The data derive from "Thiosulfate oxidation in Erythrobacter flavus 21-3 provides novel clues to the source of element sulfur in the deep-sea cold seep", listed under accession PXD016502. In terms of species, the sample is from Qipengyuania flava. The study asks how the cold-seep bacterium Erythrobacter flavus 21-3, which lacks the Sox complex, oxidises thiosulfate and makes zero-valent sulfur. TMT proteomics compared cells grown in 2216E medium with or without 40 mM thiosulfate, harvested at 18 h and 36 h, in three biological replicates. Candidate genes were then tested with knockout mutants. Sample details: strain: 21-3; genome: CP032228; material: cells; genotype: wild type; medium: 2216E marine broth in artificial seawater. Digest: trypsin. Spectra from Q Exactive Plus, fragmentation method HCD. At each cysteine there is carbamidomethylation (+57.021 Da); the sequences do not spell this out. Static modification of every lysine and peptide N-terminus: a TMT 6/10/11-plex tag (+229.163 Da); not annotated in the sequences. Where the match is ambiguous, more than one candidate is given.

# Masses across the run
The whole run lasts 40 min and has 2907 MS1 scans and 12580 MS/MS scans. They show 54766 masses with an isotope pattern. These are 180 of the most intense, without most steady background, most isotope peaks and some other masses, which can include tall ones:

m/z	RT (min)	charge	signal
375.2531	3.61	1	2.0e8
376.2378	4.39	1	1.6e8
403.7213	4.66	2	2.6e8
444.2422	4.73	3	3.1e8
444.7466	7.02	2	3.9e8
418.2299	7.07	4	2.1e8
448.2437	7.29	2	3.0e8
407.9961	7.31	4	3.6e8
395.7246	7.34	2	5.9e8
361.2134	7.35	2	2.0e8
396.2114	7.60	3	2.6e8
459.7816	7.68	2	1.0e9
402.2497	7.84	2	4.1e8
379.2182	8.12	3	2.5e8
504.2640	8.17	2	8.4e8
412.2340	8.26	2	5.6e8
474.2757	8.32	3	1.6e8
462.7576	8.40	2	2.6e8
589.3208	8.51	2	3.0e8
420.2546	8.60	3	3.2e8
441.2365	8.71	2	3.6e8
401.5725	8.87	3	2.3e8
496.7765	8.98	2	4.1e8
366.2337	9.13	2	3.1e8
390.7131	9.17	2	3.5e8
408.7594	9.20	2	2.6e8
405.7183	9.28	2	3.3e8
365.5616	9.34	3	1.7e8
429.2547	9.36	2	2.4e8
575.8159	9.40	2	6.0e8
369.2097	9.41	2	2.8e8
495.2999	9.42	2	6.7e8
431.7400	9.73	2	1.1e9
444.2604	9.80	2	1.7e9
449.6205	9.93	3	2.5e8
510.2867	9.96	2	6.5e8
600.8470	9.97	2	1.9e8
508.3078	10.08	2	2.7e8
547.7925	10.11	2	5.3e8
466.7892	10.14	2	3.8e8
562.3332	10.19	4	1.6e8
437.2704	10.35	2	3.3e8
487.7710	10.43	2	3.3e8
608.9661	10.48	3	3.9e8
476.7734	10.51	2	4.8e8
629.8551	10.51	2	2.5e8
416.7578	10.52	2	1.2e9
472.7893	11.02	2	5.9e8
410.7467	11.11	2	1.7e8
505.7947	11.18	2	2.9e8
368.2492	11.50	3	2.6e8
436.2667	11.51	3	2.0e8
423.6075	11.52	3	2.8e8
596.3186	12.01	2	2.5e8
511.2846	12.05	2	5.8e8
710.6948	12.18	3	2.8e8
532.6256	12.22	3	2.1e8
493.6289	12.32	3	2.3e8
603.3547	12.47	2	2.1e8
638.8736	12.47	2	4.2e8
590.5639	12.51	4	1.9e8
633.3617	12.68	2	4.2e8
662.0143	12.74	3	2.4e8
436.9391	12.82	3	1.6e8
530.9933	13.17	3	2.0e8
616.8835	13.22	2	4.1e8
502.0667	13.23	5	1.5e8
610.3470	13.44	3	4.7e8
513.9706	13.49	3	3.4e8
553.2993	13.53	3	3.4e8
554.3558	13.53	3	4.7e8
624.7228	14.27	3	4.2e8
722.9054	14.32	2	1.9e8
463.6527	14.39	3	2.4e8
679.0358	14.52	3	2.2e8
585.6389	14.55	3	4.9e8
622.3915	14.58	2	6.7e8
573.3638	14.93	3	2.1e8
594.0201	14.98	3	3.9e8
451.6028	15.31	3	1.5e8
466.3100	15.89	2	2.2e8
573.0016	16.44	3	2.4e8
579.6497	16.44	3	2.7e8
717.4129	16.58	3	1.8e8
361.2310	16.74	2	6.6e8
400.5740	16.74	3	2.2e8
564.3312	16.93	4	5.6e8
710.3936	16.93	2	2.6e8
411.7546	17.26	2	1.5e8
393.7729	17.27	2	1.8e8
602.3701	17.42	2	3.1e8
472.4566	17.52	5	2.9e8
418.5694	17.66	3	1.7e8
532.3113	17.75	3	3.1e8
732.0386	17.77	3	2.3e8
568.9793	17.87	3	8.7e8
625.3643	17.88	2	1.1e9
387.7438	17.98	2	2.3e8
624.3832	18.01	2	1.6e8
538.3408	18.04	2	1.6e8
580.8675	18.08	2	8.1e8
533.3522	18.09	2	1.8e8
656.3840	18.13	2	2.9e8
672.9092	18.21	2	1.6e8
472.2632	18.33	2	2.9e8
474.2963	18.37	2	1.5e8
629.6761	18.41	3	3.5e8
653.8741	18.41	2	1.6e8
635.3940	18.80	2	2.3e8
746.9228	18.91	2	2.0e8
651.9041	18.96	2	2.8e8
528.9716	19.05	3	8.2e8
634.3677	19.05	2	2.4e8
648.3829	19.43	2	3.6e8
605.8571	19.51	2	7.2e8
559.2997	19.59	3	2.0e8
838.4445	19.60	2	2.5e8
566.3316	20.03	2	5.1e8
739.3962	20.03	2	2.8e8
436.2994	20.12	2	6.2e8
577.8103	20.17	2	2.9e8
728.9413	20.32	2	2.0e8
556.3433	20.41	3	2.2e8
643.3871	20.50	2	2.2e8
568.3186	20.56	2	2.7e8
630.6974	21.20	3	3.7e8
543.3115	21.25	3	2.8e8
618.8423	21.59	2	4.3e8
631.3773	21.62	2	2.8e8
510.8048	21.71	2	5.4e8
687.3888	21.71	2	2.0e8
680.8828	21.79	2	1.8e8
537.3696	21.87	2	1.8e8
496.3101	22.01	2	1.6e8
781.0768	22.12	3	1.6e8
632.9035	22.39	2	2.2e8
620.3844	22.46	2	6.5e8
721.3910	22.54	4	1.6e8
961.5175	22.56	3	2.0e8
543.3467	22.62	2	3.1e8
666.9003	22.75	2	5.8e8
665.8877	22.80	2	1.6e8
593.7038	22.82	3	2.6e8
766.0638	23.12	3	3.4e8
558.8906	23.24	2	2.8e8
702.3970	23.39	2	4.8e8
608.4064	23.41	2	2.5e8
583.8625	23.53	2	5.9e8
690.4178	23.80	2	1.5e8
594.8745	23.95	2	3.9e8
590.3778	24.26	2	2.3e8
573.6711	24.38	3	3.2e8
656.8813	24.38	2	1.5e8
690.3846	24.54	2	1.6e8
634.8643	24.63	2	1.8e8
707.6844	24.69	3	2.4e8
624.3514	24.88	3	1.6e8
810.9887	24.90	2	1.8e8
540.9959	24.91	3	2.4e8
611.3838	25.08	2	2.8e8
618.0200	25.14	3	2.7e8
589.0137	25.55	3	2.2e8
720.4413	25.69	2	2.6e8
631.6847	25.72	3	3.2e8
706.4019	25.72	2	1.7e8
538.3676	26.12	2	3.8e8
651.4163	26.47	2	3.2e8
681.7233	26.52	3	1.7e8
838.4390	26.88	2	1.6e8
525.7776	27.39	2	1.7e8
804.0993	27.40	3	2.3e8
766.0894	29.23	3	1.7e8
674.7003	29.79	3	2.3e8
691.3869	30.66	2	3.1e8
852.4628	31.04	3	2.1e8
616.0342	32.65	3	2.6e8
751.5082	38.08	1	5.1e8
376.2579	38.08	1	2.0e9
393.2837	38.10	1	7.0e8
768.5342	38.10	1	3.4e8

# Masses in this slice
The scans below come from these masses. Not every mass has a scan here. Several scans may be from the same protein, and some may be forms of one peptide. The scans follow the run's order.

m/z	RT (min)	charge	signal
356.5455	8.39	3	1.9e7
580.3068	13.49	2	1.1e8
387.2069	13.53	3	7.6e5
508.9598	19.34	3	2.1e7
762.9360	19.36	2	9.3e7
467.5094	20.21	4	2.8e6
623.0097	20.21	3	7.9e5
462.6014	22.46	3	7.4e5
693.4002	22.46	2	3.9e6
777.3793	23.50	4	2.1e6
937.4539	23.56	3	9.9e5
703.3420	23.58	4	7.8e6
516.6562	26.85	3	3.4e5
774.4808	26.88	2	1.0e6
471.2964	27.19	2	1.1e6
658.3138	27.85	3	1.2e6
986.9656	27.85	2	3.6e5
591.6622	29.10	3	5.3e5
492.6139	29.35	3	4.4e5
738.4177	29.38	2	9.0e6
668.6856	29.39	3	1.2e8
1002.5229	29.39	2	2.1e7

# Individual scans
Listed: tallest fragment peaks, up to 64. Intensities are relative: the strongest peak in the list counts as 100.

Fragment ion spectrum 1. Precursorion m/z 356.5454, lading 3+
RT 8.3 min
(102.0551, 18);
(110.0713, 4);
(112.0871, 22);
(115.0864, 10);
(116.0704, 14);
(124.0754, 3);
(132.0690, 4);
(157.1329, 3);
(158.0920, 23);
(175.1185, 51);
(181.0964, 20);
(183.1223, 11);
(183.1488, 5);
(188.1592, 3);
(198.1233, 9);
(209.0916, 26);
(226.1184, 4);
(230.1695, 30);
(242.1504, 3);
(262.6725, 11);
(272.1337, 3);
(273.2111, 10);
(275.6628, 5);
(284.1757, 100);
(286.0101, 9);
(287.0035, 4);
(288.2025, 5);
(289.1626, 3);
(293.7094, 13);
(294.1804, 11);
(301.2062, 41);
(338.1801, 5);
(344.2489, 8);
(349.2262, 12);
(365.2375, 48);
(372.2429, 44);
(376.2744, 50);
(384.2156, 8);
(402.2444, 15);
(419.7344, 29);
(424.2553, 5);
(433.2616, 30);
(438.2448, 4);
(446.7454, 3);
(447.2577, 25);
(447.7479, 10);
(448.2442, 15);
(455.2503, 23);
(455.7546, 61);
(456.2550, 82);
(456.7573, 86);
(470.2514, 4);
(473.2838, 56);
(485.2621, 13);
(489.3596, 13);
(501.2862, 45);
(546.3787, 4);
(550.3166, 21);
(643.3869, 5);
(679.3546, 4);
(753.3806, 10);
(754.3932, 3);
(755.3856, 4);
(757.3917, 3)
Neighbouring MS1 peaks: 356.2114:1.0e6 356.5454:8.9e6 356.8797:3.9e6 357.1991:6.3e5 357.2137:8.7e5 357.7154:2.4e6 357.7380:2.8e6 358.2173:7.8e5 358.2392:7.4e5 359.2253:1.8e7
Matches: no peptide assigned

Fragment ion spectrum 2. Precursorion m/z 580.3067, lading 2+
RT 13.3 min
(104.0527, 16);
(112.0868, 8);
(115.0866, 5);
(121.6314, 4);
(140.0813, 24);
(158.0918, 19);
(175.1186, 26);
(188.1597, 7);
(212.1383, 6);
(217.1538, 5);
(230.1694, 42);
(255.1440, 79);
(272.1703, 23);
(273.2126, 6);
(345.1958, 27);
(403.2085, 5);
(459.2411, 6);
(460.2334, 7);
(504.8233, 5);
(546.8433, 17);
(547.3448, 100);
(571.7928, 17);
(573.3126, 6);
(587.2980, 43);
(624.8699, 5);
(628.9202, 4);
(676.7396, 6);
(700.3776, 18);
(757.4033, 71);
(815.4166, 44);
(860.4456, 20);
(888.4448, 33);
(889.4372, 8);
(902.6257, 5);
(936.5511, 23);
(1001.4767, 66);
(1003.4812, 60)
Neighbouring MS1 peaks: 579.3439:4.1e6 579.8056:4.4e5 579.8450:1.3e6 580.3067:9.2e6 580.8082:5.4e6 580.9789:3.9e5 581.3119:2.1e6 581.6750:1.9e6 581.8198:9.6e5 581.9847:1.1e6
Matches:
#1 DNQLGMPR - 0.99
Assigned peaks: y1 (175.1186); y2 (272.1703); y3 (403.2085); y4 (460.2334); y5 (573.3126); y7 (815.4166); b1 (345.1958); b2 (459.2411); b3 (587.2980); b4 (700.3776); b5 (757.4033); b6 (888.4448); y1-NH3 (158.0918); y2-NH3 (255.1440); a6 (860.4456); parent-NH3(2+) (571.7928); Imm-M (104.0527); Imm-R-NH3 (112.0868); whole tag (230.1694)

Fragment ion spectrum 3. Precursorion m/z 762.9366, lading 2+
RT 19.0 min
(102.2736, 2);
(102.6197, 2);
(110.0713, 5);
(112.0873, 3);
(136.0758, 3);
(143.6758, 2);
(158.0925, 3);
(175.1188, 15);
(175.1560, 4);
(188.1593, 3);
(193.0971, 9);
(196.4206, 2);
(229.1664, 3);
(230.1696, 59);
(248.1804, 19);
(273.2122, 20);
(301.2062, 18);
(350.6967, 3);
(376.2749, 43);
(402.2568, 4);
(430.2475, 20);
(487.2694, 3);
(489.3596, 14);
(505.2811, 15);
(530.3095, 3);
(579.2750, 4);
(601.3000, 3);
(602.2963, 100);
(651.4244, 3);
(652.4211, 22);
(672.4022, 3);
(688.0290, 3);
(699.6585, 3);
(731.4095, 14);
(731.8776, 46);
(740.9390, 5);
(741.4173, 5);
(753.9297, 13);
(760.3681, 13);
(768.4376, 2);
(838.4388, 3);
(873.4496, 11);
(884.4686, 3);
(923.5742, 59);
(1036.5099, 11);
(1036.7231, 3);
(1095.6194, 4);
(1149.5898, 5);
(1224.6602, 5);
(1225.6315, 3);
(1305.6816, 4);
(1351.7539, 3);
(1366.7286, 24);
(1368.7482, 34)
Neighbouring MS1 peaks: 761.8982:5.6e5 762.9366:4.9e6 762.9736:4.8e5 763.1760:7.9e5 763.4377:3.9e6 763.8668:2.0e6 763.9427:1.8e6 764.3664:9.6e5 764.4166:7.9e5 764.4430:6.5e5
Matches:
#1 AEGN(deam)GTIYLK - 0.99
Assigned peaks: y1 (376.2749); y2 (489.3596); y3 (652.4211); y6 (923.5742); y8 (1095.6194); y9 (1224.6602); b1 (301.2062); b2 (430.2475); b3 (487.2694); b4 (602.2963); b6 (760.3681); b7 (873.4496); b8 (1036.5099); b9 (1149.5898); a1 (273.2122); a2 (402.2568); parent-H2O(2+) (753.9297); Imm-Y (136.0758); whole tag (230.1696)

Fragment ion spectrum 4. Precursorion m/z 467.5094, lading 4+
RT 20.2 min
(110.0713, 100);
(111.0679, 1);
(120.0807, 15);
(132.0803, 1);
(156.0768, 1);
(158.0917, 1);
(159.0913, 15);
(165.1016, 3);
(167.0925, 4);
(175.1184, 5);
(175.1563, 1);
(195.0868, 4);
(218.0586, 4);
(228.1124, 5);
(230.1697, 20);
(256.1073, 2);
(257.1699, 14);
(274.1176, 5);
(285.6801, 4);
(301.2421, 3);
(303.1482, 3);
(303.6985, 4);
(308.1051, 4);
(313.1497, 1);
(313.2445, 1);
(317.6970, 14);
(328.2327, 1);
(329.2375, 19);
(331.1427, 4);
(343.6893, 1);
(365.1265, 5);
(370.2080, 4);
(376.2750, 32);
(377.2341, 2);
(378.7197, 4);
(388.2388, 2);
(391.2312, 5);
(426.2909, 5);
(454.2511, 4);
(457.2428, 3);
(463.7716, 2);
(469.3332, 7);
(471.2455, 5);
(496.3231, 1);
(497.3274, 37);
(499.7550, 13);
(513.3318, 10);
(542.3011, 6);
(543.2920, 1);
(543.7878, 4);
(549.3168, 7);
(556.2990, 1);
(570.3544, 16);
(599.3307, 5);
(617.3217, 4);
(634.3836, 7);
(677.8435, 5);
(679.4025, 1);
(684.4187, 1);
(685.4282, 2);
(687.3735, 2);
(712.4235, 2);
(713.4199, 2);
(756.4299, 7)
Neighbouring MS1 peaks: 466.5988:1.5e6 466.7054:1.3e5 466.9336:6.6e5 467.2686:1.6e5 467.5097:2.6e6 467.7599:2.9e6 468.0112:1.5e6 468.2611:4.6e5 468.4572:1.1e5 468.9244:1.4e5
Matches:
#1 VPAHFCGIWGHK - 0.99
Assigned peaks: y1 (376.2750); y2 (513.3318); y2(2+) (257.1699); y3 (570.3544); y3(2+) (285.6801); y4 (756.4299); y4(2+) (378.7197); y6(2+) (463.7716); y7(2+) (543.7878); y8(2+) (617.3217); b1 (329.2375); b2 (426.2909); b3 (497.3274); b4 (634.3836); b4(2+) (317.6970); b5(2+) (391.2312); b6(2+) (471.2455); b7(2+) (499.7550); b8(2+) (556.2990); b10(2+) (677.8435); y4-NH3(2+) (370.2080); a1 (301.2421); a3 (469.3332); int GH-CO (167.0925); int GH (195.0868); int CG (218.0586); int FC (308.1051); int CGI (331.1427); int FCG (365.1265); Imm-H (110.0713); Imm-F (120.0807); Imm-W (159.0913); whole tag (230.1697)

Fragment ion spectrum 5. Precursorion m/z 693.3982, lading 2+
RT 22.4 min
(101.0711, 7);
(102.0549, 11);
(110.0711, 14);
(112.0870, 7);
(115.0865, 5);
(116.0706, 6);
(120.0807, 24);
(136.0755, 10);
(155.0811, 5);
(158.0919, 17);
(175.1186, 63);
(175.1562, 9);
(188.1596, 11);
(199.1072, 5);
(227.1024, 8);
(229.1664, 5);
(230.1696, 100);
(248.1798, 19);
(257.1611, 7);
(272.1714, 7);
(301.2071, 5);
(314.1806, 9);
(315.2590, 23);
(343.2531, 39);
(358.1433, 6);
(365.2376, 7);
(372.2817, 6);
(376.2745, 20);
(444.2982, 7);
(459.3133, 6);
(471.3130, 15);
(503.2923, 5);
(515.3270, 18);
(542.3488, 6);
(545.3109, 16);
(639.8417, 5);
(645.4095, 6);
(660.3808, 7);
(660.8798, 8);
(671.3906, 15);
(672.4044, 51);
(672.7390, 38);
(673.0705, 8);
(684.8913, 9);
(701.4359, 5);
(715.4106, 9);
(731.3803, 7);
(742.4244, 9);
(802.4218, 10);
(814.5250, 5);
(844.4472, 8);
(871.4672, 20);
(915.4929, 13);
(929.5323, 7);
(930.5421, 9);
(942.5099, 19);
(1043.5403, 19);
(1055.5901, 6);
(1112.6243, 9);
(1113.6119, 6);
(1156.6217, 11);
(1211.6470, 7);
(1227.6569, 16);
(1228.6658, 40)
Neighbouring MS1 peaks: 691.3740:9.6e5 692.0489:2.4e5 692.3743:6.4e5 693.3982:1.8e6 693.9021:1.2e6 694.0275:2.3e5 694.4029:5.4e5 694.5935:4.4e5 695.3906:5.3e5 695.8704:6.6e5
Matches:
#1 LQAEAEALGVR - 0.99
Assigned peaks: y1 (175.1186); y4 (444.2982); y5 (515.3270); y7 (715.4106); y8 (844.4472); y9 (915.4929); y10 (1043.5403); b1 (343.2531); b2 (471.3130); b3 (542.3488); b4 (671.3906); b5 (742.4244); b6 (871.4672); b7 (942.5099); b8 (1055.5901); b9 (1112.6243); y1-NH3 (158.0919); y2-NH3 (257.1611); y3-NH3 (314.1806); a1 (315.2590); parent-NH3(2+) (684.8913); Imm-Q (101.0711); Imm-E (102.0549); Imm-R-NH3 (112.0870); whole tag (230.1696)

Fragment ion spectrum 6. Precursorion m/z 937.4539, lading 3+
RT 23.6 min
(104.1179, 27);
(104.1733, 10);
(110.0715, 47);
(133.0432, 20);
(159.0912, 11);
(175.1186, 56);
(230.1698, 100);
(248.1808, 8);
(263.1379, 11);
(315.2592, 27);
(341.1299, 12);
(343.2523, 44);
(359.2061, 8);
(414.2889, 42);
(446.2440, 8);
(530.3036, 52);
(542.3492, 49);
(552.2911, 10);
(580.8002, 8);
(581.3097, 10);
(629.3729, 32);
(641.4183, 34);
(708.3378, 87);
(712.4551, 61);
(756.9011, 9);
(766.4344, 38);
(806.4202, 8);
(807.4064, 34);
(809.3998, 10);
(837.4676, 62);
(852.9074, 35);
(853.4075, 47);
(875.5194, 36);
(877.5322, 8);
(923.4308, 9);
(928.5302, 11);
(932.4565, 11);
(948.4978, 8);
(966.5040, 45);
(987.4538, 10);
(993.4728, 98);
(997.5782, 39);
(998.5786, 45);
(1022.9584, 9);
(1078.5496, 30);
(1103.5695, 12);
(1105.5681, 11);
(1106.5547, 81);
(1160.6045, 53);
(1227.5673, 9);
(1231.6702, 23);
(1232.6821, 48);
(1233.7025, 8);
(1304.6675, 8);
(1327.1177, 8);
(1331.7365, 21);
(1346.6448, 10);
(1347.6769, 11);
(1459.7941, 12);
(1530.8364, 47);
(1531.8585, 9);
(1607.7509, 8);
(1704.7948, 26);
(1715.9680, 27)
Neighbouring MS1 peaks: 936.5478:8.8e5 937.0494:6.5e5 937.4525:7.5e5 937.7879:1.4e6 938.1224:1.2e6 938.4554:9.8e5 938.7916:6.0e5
Matches:
#1 ESFDVEGLPTCWGHEAHVGNIAR - 0.99
Assigned peaks: y1 (175.1186); y5 (530.3036); y6 (629.3729); y7 (766.4344); y8 (837.4676); y9 (966.5040); y10 (1103.5695); y10(2+) (552.2911); y11 (1160.6045); y11(2+) (580.8002); y14 (1607.7509); y15 (1704.7948); y15(2+) (852.9074); b1 (359.2061); b2 (446.2440); b4 (708.3378); b5 (807.4064); b7 (993.4728); b8 (1106.5547); b10 (1304.6675); b15(2+) (987.4538); b16(2+) (1022.9584); y9-H2O (948.4978); Imm-H (110.0715); Imm-C(cam) (133.0432); Imm-W (159.0912); whole tag (230.1698); y15(2+) 13C (853.4075)

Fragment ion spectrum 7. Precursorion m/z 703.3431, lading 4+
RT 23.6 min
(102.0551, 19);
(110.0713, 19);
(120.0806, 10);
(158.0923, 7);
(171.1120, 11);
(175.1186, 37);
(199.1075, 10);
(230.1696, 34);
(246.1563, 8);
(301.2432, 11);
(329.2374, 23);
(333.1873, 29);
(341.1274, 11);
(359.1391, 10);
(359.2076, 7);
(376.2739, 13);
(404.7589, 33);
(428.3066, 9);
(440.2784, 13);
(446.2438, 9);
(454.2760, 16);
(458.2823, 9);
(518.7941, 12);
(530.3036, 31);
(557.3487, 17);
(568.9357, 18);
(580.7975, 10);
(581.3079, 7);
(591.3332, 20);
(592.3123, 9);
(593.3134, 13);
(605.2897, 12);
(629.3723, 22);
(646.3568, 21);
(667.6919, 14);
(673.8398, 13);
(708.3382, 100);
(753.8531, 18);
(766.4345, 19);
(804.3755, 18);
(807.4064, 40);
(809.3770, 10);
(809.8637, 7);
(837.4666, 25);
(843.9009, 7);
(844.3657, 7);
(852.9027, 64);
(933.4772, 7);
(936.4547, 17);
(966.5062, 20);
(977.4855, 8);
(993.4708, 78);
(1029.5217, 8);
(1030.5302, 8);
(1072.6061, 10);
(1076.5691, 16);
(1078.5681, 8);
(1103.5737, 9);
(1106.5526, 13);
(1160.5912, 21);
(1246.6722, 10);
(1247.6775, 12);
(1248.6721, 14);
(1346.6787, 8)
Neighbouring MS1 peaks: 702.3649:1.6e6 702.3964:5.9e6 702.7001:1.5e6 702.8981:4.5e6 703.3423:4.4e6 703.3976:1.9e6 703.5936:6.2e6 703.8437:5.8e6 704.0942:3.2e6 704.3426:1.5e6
The same neutral mass as scan 6, in a different charge state and at about the same time. Shared peaks include scan 6's y6, y7, y8, y9, y10, y11, y11(2+) and y15(2+).
Matches:
#1 ESFDVEGLPTCWGHEAHVGNIAR - 0.99
Assigned peaks: y1 (175.1186); y2 (246.1563); y5 (530.3036); y6 (629.3723); y7 (766.4345); y8 (837.4666); y9 (966.5062); y10 (1103.5737); y11 (1160.5912); y11(2+) (580.7975); y12 (1346.6787); y12(2+) (673.8398); y13(2+) (753.8531); y14(2+) (804.3755); y15(2+) (852.9027); y15(3+) (568.9357); b1 (359.2076); b2 (446.2438); b3 (593.3134); b4 (708.3382); b5 (807.4064); b6 (936.4547); b7 (993.4708); b8 (1106.5526); y1-NH3 (158.0923); y15-H2O(2+) (843.9009); int GL (171.1120); int PT (199.1075); int PTC-H2O (341.1274); int PTC (359.1391); Imm-E (102.0551); Imm-H (110.0713); Imm-F (120.0806); whole tag (230.1696)

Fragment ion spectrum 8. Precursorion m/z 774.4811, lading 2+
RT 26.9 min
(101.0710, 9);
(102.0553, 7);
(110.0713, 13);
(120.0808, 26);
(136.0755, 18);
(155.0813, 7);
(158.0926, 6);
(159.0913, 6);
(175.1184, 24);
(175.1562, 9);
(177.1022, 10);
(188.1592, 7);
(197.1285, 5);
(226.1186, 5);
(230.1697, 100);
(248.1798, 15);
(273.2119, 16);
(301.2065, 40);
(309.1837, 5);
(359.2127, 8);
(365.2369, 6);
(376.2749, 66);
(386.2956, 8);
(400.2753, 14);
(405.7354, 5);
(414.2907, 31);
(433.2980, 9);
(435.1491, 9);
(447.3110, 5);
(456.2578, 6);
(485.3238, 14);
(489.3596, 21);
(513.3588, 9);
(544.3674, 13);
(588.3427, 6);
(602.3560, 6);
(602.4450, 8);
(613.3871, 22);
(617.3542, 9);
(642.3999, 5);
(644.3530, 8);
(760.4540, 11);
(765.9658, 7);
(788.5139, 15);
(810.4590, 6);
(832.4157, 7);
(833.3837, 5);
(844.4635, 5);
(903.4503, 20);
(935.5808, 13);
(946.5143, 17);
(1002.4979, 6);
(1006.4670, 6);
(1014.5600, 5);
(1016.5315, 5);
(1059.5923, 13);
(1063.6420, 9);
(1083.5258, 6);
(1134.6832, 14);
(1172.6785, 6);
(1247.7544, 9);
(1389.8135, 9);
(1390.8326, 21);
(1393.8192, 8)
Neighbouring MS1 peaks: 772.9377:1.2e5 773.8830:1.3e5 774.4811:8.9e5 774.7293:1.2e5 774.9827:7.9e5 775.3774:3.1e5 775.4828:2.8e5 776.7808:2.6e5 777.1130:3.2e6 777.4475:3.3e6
Matches:
#1 AIAQFGEIIK - 0.99
Assigned peaks: y1 (376.2749); y2 (489.3596); y3 (602.4450); y5 (788.5139); y6 (935.5808); y7 (1063.6420); y8 (1134.6832); y9 (1247.7544); b1 (301.2065); b2 (414.2907); b3 (485.3238); b4 (613.3871); b5 (760.4540); b7 (946.5143); b8 (1059.5923); b9 (1172.6785); a1 (273.2119); a2 (386.2956); parent-NH3(2+) (765.9658); Imm-Q (101.0710); Imm-E (102.0553); Imm-F (120.0808); whole tag (230.1697)

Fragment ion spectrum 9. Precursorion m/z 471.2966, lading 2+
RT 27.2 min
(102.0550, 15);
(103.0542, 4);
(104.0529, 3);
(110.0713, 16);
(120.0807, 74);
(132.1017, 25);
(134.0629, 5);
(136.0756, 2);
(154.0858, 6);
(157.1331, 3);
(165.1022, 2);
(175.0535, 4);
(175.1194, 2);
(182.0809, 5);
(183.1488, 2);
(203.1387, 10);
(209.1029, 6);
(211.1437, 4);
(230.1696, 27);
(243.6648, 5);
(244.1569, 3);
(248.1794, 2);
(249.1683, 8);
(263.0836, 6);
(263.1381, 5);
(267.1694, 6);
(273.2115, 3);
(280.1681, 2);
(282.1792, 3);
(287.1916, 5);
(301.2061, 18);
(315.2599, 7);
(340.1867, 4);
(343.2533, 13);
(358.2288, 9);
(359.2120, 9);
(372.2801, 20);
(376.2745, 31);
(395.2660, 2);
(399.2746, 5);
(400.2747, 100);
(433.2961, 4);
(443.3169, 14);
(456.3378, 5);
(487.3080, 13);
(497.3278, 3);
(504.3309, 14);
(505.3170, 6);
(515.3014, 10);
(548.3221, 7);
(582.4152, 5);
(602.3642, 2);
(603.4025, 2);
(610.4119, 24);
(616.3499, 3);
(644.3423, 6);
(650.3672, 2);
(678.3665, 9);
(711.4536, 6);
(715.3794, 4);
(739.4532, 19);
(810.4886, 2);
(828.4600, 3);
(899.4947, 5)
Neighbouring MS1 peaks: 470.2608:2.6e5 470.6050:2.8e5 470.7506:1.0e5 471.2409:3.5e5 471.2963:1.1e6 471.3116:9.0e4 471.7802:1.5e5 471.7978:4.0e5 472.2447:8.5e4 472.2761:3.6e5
Matches:
#1 AVPLEAL - 0.98
Assigned peaks: y1 (132.1017); y2 (203.1387); b1 (301.2061); b2 (400.2747); b3 (497.3278); b4 (610.4119); b5 (739.4532); b6 (810.4886); a1 (273.2115); a2 (372.2801); a4 (582.4152); a5 (711.4536); int PLE (340.1867); Imm-E (102.0550); whole tag (230.1696)

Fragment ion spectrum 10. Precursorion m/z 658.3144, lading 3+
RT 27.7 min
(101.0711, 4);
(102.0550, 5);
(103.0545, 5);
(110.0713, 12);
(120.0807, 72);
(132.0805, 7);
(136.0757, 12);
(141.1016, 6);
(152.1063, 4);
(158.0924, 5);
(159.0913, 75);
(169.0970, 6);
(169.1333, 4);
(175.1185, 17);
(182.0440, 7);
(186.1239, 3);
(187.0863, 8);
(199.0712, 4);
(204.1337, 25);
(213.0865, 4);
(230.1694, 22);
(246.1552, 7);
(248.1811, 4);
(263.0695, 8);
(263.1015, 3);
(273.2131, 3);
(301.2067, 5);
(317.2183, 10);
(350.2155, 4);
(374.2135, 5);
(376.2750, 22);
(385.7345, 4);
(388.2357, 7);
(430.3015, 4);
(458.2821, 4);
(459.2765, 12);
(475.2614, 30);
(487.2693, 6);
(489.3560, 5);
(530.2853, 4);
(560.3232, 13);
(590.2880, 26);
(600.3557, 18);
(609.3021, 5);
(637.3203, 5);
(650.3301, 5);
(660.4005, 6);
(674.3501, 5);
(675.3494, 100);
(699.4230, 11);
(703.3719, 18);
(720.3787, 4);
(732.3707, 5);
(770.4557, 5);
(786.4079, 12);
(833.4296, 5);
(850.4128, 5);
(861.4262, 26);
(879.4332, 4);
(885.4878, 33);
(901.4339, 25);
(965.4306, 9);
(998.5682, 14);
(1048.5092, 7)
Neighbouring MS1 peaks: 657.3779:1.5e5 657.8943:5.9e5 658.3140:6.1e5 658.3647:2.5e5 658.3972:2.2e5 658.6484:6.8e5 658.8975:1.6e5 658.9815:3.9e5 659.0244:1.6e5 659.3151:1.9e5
Matches:
#1 ASATDWFDM(ox)LDTQAR - 0.99
Assigned peaks: y1 (175.1185); y2 (246.1552); y3 (374.2135); y4 (475.2614); y5 (590.2880); y6 (703.3719); y7 (850.4128); y8 (965.4306); b1 (301.2067); b2 (388.2357); b3 (459.2765); b4 (560.3232); b5 (675.3494); b6 (861.4262); y1-NH3 (158.0924); y7-CH4SO (786.4079); y8-CH4SO (901.4339); y9-CH4SO (1048.5092); a1 (273.2131); a6 (833.4296); int DM(ox) (263.0695); int FD (263.1015); Imm-Q (101.0711); Imm-F (120.0807); Imm-W (159.0913); whole tag (230.1694)

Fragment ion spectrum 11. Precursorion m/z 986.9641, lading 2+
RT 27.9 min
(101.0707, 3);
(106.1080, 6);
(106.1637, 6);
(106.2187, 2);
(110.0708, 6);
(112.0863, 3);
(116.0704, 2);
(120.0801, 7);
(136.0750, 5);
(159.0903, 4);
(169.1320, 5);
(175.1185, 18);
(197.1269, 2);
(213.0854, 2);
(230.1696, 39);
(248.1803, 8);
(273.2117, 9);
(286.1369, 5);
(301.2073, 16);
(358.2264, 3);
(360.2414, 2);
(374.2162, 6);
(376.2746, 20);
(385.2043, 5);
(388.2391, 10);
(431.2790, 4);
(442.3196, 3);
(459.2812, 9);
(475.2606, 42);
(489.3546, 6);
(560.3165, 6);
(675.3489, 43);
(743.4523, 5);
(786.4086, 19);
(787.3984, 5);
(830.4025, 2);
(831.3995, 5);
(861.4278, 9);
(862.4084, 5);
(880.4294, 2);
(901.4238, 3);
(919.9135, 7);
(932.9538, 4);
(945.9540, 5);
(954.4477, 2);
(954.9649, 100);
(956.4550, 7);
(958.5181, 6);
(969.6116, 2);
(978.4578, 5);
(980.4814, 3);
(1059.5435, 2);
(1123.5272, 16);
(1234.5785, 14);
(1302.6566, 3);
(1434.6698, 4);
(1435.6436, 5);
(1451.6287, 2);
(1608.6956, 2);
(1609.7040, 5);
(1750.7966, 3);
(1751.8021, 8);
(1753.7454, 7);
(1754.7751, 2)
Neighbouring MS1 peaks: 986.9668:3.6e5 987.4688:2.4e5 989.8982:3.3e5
The same neutral mass as scan 10, in a different charge state and at about the same time. Recurring here: scan 10's b2, b3, b4, b5, b6, y1, y3 and y4.
Matches:
#1 ASATDWFDM(ox)LDTQAR - 0.99
Assigned peaks: y1 (175.1185); y3 (374.2162); y4 (475.2606); b1 (301.2073); b2 (388.2391); b3 (459.2812); b4 (560.3165); b5 (675.3489); b6 (861.4278); b8 (1123.5272); y7-CH4SO (786.4086); y10-CH4SO (1234.5785); b11-CH4SO (1434.6698); a1 (273.2117); a2 (360.2414); a3 (431.2790); parent-CH4SO(2+) (954.9649); parent-NH3(2+) (978.4578); Imm-Q (101.0707); Imm-R-NH3 (112.0863); Imm-F (120.0801); Imm-W (159.0903); whole tag (230.1696)

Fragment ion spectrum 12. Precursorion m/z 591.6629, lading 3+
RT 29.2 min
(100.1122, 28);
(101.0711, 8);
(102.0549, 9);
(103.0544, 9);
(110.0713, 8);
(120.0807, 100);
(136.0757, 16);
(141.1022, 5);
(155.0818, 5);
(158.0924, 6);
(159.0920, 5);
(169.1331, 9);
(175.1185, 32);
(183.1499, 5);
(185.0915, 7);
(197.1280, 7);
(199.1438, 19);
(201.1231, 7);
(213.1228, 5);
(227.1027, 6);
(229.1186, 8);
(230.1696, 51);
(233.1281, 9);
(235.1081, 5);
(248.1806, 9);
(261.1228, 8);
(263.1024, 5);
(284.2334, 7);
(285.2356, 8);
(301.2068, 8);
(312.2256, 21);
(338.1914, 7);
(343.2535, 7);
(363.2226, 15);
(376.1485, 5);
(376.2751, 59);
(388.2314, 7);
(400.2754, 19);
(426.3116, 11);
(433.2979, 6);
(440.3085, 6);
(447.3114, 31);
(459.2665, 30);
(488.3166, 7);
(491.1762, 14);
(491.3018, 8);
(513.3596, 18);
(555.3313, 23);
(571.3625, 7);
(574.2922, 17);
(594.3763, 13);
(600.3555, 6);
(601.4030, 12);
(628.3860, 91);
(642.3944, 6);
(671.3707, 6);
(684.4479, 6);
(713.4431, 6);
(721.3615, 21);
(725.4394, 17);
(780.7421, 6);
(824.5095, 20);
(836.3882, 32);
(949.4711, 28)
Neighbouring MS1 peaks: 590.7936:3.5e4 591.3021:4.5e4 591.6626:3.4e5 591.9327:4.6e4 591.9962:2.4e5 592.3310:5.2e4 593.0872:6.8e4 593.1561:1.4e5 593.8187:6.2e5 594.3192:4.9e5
Matches:
#1 AVIDPVLDFDAAAAR - 0.99
Assigned peaks: y1 (175.1185); y4 (388.2314); y5 (459.2665); y6 (574.2922); y7 (721.3615); y8 (836.3882); y9 (949.4711); b1 (301.2068); b2 (400.2754); b3 (513.3596); b4 (628.3860); b5 (725.4394); b6 (824.5095); y1-NH3 (158.0924); int PV-CO (169.1331); int PV (197.1280); int ID-CO (201.1231); int ID (229.1186); int DF-CO (235.1081); int DF (263.1024); Imm-F (120.0807); whole tag (230.1696)

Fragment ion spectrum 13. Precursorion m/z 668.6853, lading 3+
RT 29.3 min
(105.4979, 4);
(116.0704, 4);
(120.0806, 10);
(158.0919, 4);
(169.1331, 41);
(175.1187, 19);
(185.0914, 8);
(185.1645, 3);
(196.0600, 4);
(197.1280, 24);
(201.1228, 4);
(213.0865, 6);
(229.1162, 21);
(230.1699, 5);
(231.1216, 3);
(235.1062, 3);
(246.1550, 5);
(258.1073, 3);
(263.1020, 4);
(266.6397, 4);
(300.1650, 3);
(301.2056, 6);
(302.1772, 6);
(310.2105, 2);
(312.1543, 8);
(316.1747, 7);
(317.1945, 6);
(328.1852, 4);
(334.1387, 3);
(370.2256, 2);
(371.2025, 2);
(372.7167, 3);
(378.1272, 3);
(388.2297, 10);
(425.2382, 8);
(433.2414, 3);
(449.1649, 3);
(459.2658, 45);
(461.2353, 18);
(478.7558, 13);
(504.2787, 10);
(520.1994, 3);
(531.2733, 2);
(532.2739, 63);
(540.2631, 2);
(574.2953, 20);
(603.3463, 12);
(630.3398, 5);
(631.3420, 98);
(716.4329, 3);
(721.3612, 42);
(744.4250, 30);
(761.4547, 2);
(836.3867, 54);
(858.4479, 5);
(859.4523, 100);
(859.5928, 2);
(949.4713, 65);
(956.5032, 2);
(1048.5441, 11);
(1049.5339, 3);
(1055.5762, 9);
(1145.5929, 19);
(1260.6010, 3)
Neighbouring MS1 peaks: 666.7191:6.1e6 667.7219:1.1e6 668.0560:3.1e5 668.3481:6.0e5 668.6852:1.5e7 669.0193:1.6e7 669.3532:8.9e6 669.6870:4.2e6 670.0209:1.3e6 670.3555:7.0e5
Relative to scan 12, the neutral mass is about 231.07 Da heavier. The peaks in common include scan 12's b1, y1, y4, y5, y6, y7, y8 and y9. Moved by the same mass: scan 12's b2 to 631.3420 (b4 here), b3 to 744.4250 (b5 here), b4 to 859.4523 (b6 here), b5 to 956.5032 (b7 here), b6 to 1055.5762 (b8 here).
Matches:
#1 ACAVIDPVLDFDAAAAR - 0.99
Assigned peaks: y1 (175.1187); y2 (246.1550); y3 (317.1945); y4 (388.2297); y5 (459.2658); y6 (574.2953); y7 (721.3612); y8 (836.3867); y9 (949.4713); y10 (1048.5441); y11 (1145.5929); b1 (301.2056); b2 (461.2353); b3 (532.2739); b4 (631.3420); b5 (744.4250); b6 (859.4523); b7 (956.5032); b8 (1055.5762); y1-NH3 (158.0919); y3-NH3 (300.1650); y4-NH3 (371.2025); a2 (433.2414); a3 (504.2787); a4 (603.3463); a5 (716.4329); int PV-CO (169.1331); int DP-CO (185.0914); int PV (197.1280); int ID-CO (201.1228); int DP (213.0865); int ID (229.1162); int DF-CO (235.1062); int DAA (258.1073); int DF (263.1020); int PVL (310.2105); int DPV (312.1543); int VID (328.1852); int FDA (334.1387); int DFD (378.1272); int VIDP (425.2382); int DFDA (449.1649); Imm-F (120.0806); whole tag (230.1699)

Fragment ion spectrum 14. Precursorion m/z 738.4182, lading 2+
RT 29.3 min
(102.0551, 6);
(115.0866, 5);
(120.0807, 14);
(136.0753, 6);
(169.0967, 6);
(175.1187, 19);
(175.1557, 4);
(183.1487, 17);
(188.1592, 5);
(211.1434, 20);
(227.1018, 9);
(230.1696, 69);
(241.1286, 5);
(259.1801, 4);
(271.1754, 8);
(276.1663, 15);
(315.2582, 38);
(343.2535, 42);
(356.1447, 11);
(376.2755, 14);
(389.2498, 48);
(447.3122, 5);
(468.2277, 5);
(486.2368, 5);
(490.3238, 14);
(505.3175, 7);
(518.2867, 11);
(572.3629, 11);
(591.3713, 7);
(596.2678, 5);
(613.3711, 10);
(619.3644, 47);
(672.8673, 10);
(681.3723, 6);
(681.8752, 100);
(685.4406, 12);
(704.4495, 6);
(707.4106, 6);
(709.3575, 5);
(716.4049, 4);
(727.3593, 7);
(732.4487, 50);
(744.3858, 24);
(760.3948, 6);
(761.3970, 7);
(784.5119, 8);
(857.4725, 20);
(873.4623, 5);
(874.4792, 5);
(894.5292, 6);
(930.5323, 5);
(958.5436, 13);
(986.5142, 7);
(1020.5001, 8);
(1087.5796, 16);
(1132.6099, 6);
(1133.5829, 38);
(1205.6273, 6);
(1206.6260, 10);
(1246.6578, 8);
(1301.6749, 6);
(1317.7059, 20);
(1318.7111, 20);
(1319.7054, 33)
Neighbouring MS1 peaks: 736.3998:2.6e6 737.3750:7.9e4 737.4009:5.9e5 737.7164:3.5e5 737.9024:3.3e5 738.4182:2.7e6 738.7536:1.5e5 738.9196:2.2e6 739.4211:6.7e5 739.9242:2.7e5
Matches:
#1 IFELPEETRL - 0.99
Assigned peaks: y3 (389.2498); y6 (744.3858); y7 (857.4725); y8 (986.5142); y9 (1133.5829); b1 (343.2535); b2 (490.3238); b3 (619.3644); b4 (732.4487); b6 (958.5436); b7 (1087.5796); b9(2+) (672.8673); y2-NH3 (271.1754); y6-NH3 (727.3593); a1 (315.2582); a3 (591.3713); a4 (704.4495); int LP-CO (183.1487); int LP (211.1434); int PE (227.1018); int PEE (356.1447); Imm-E (102.0551); Imm-F (120.0807); whole tag (230.1696)

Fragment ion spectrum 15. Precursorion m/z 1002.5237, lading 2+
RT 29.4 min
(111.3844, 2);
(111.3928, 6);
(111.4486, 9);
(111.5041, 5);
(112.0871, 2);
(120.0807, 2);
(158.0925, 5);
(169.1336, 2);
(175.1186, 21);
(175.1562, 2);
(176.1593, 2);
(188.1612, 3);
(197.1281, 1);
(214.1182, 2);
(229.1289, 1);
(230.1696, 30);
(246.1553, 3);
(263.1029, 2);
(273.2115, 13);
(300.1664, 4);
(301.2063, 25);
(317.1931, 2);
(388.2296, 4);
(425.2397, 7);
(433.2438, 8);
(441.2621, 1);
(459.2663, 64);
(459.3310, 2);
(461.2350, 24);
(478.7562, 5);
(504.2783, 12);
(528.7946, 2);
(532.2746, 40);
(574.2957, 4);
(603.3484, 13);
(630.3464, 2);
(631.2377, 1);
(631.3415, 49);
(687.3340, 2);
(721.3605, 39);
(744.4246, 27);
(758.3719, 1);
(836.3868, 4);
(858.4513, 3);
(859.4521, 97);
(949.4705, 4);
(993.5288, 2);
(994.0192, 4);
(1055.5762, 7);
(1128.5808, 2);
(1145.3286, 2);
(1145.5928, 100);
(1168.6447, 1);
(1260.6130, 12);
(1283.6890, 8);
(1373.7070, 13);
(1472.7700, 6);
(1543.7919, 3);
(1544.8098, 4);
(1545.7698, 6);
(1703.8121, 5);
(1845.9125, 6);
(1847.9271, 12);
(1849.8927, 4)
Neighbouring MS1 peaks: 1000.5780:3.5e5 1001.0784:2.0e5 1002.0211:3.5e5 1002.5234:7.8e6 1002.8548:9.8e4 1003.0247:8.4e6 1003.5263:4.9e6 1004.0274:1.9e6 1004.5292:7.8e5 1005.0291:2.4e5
Same neutral mass as scan 13, at another charge and at about the same time. The peaks in common include that scan's y3, y4, y5, y6, y7, y8, y9 and y11.
Matches:
#1 ACAVIDPVLDFDAAAAR - 0.99
Assigned peaks: y1 (175.1186); y2 (246.1553); y3 (317.1931); y4 (388.2296); y5 (459.2663); y6 (574.2957); y7 (721.3605); y8 (836.3868); y9 (949.4705); y11 (1145.5928); y12 (1260.6130); y13 (1373.7070); y14 (1472.7700); b1 (301.2063); b2 (461.2350); b3 (532.2746); b4 (631.3415); b5 (744.4246); b6 (859.4521); b8 (1055.5762); b10 (1283.6890); b12 (1545.7698); y1-NH3 (158.0925); y2-NH3 (229.1289); y3-NH3 (300.1664); a1 (273.2115); a2 (433.2438); a3 (504.2783); a4 (603.3484); int PV-CO (169.1336); int PV (197.1281); int AAA (214.1182); int DF (263.1029); int VIDP (425.2397); int PVLDFD (687.3340); Imm-R-NH3 (112.0871); Imm-F (120.0807); whole tag (230.1696)

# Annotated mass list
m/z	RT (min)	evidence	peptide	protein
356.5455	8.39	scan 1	unknown	-
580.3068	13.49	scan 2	DNQLGMPR	MBL fold metallo-hydrolase (A0A222EUX0)
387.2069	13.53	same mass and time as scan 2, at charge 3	DNQLGMPR	MBL fold metallo-hydrolase (A0A222EUX0)
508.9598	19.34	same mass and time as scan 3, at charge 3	AEGN(deam)GTIYLK	MBL fold metallo-hydrolase (A0A222EUX0)
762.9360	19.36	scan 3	AEGN(deam)GTIYLK	MBL fold metallo-hydrolase (A0A222EUX0)
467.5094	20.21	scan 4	VPAHFCGIWGHK	Amidase (A0A5P6NDD6)
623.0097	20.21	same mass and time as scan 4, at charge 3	VPAHFCGIWGHK	Amidase (A0A5P6NDD6)
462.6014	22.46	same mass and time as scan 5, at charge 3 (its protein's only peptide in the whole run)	LQAEAEALGVR	Uncharacterized protein (A0A3T1CGE9) (rests on one peptide)
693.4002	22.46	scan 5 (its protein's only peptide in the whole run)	LQAEAEALGVR	Uncharacterized protein (A0A3T1CGE9) (rests on one peptide)
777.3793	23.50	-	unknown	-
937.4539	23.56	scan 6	ESFDVEGLPTCWGHEAHVGNIAR	Amidase (A0A5P6NDD6)
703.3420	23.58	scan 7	ESFDVEGLPTCWGHEAHVGNIAR	Amidase (A0A5P6NDD6)
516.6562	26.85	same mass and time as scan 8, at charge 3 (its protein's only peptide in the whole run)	AIAQFGEIIK	diguanylate cyclase (A0A5P6NBB7) (rests on one peptide)
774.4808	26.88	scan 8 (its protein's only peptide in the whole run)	AIAQFGEIIK	diguanylate cyclase (A0A5P6NBB7) (rests on one peptide)
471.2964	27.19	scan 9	AVPLEAL	Amidase (A0A5P6NDD6)
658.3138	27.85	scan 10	ASATDWFDM(ox)LDTQAR	Amidase (A0A5P6NDD6)
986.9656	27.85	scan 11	ASATDWFDM(ox)LDTQAR	Amidase (A0A5P6NDD6)
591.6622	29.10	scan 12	AVIDPVLDFDAAAAR	MBL fold metallo-hydrolase (A0A222EUX0)
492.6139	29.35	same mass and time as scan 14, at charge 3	IFELPEETRL	MBL fold metallo-hydrolase (A0A222EUX0)
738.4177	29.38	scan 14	IFELPEETRL	MBL fold metallo-hydrolase (A0A222EUX0)
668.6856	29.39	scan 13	ACAVIDPVLDFDAAAAR	MBL fold metallo-hydrolase (A0A222EUX0)
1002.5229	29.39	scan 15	ACAVIDPVLDFDAAAAR	MBL fold metallo-hydrolase (A0A222EUX0)

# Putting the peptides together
- Scans 2, 3, 12, 13, 14 and 15: 5 peptides of MBL fold metallo-hydrolase (D0Y83_08980, A0A222EUX0, Qipengyuania flava). These scans cover residues 27-43, 191-200, 247-254 and 272-281 of its 302 residues.
- Scans 4, 6, 7, 9, 10 and 11: 4 peptides of Amidase (D0Y83_12800, A0A5P6NDD6, Qipengyuania flava). These scans cover residues 82-104, 183-194, 242-248 and 327-341 of its 444 residues.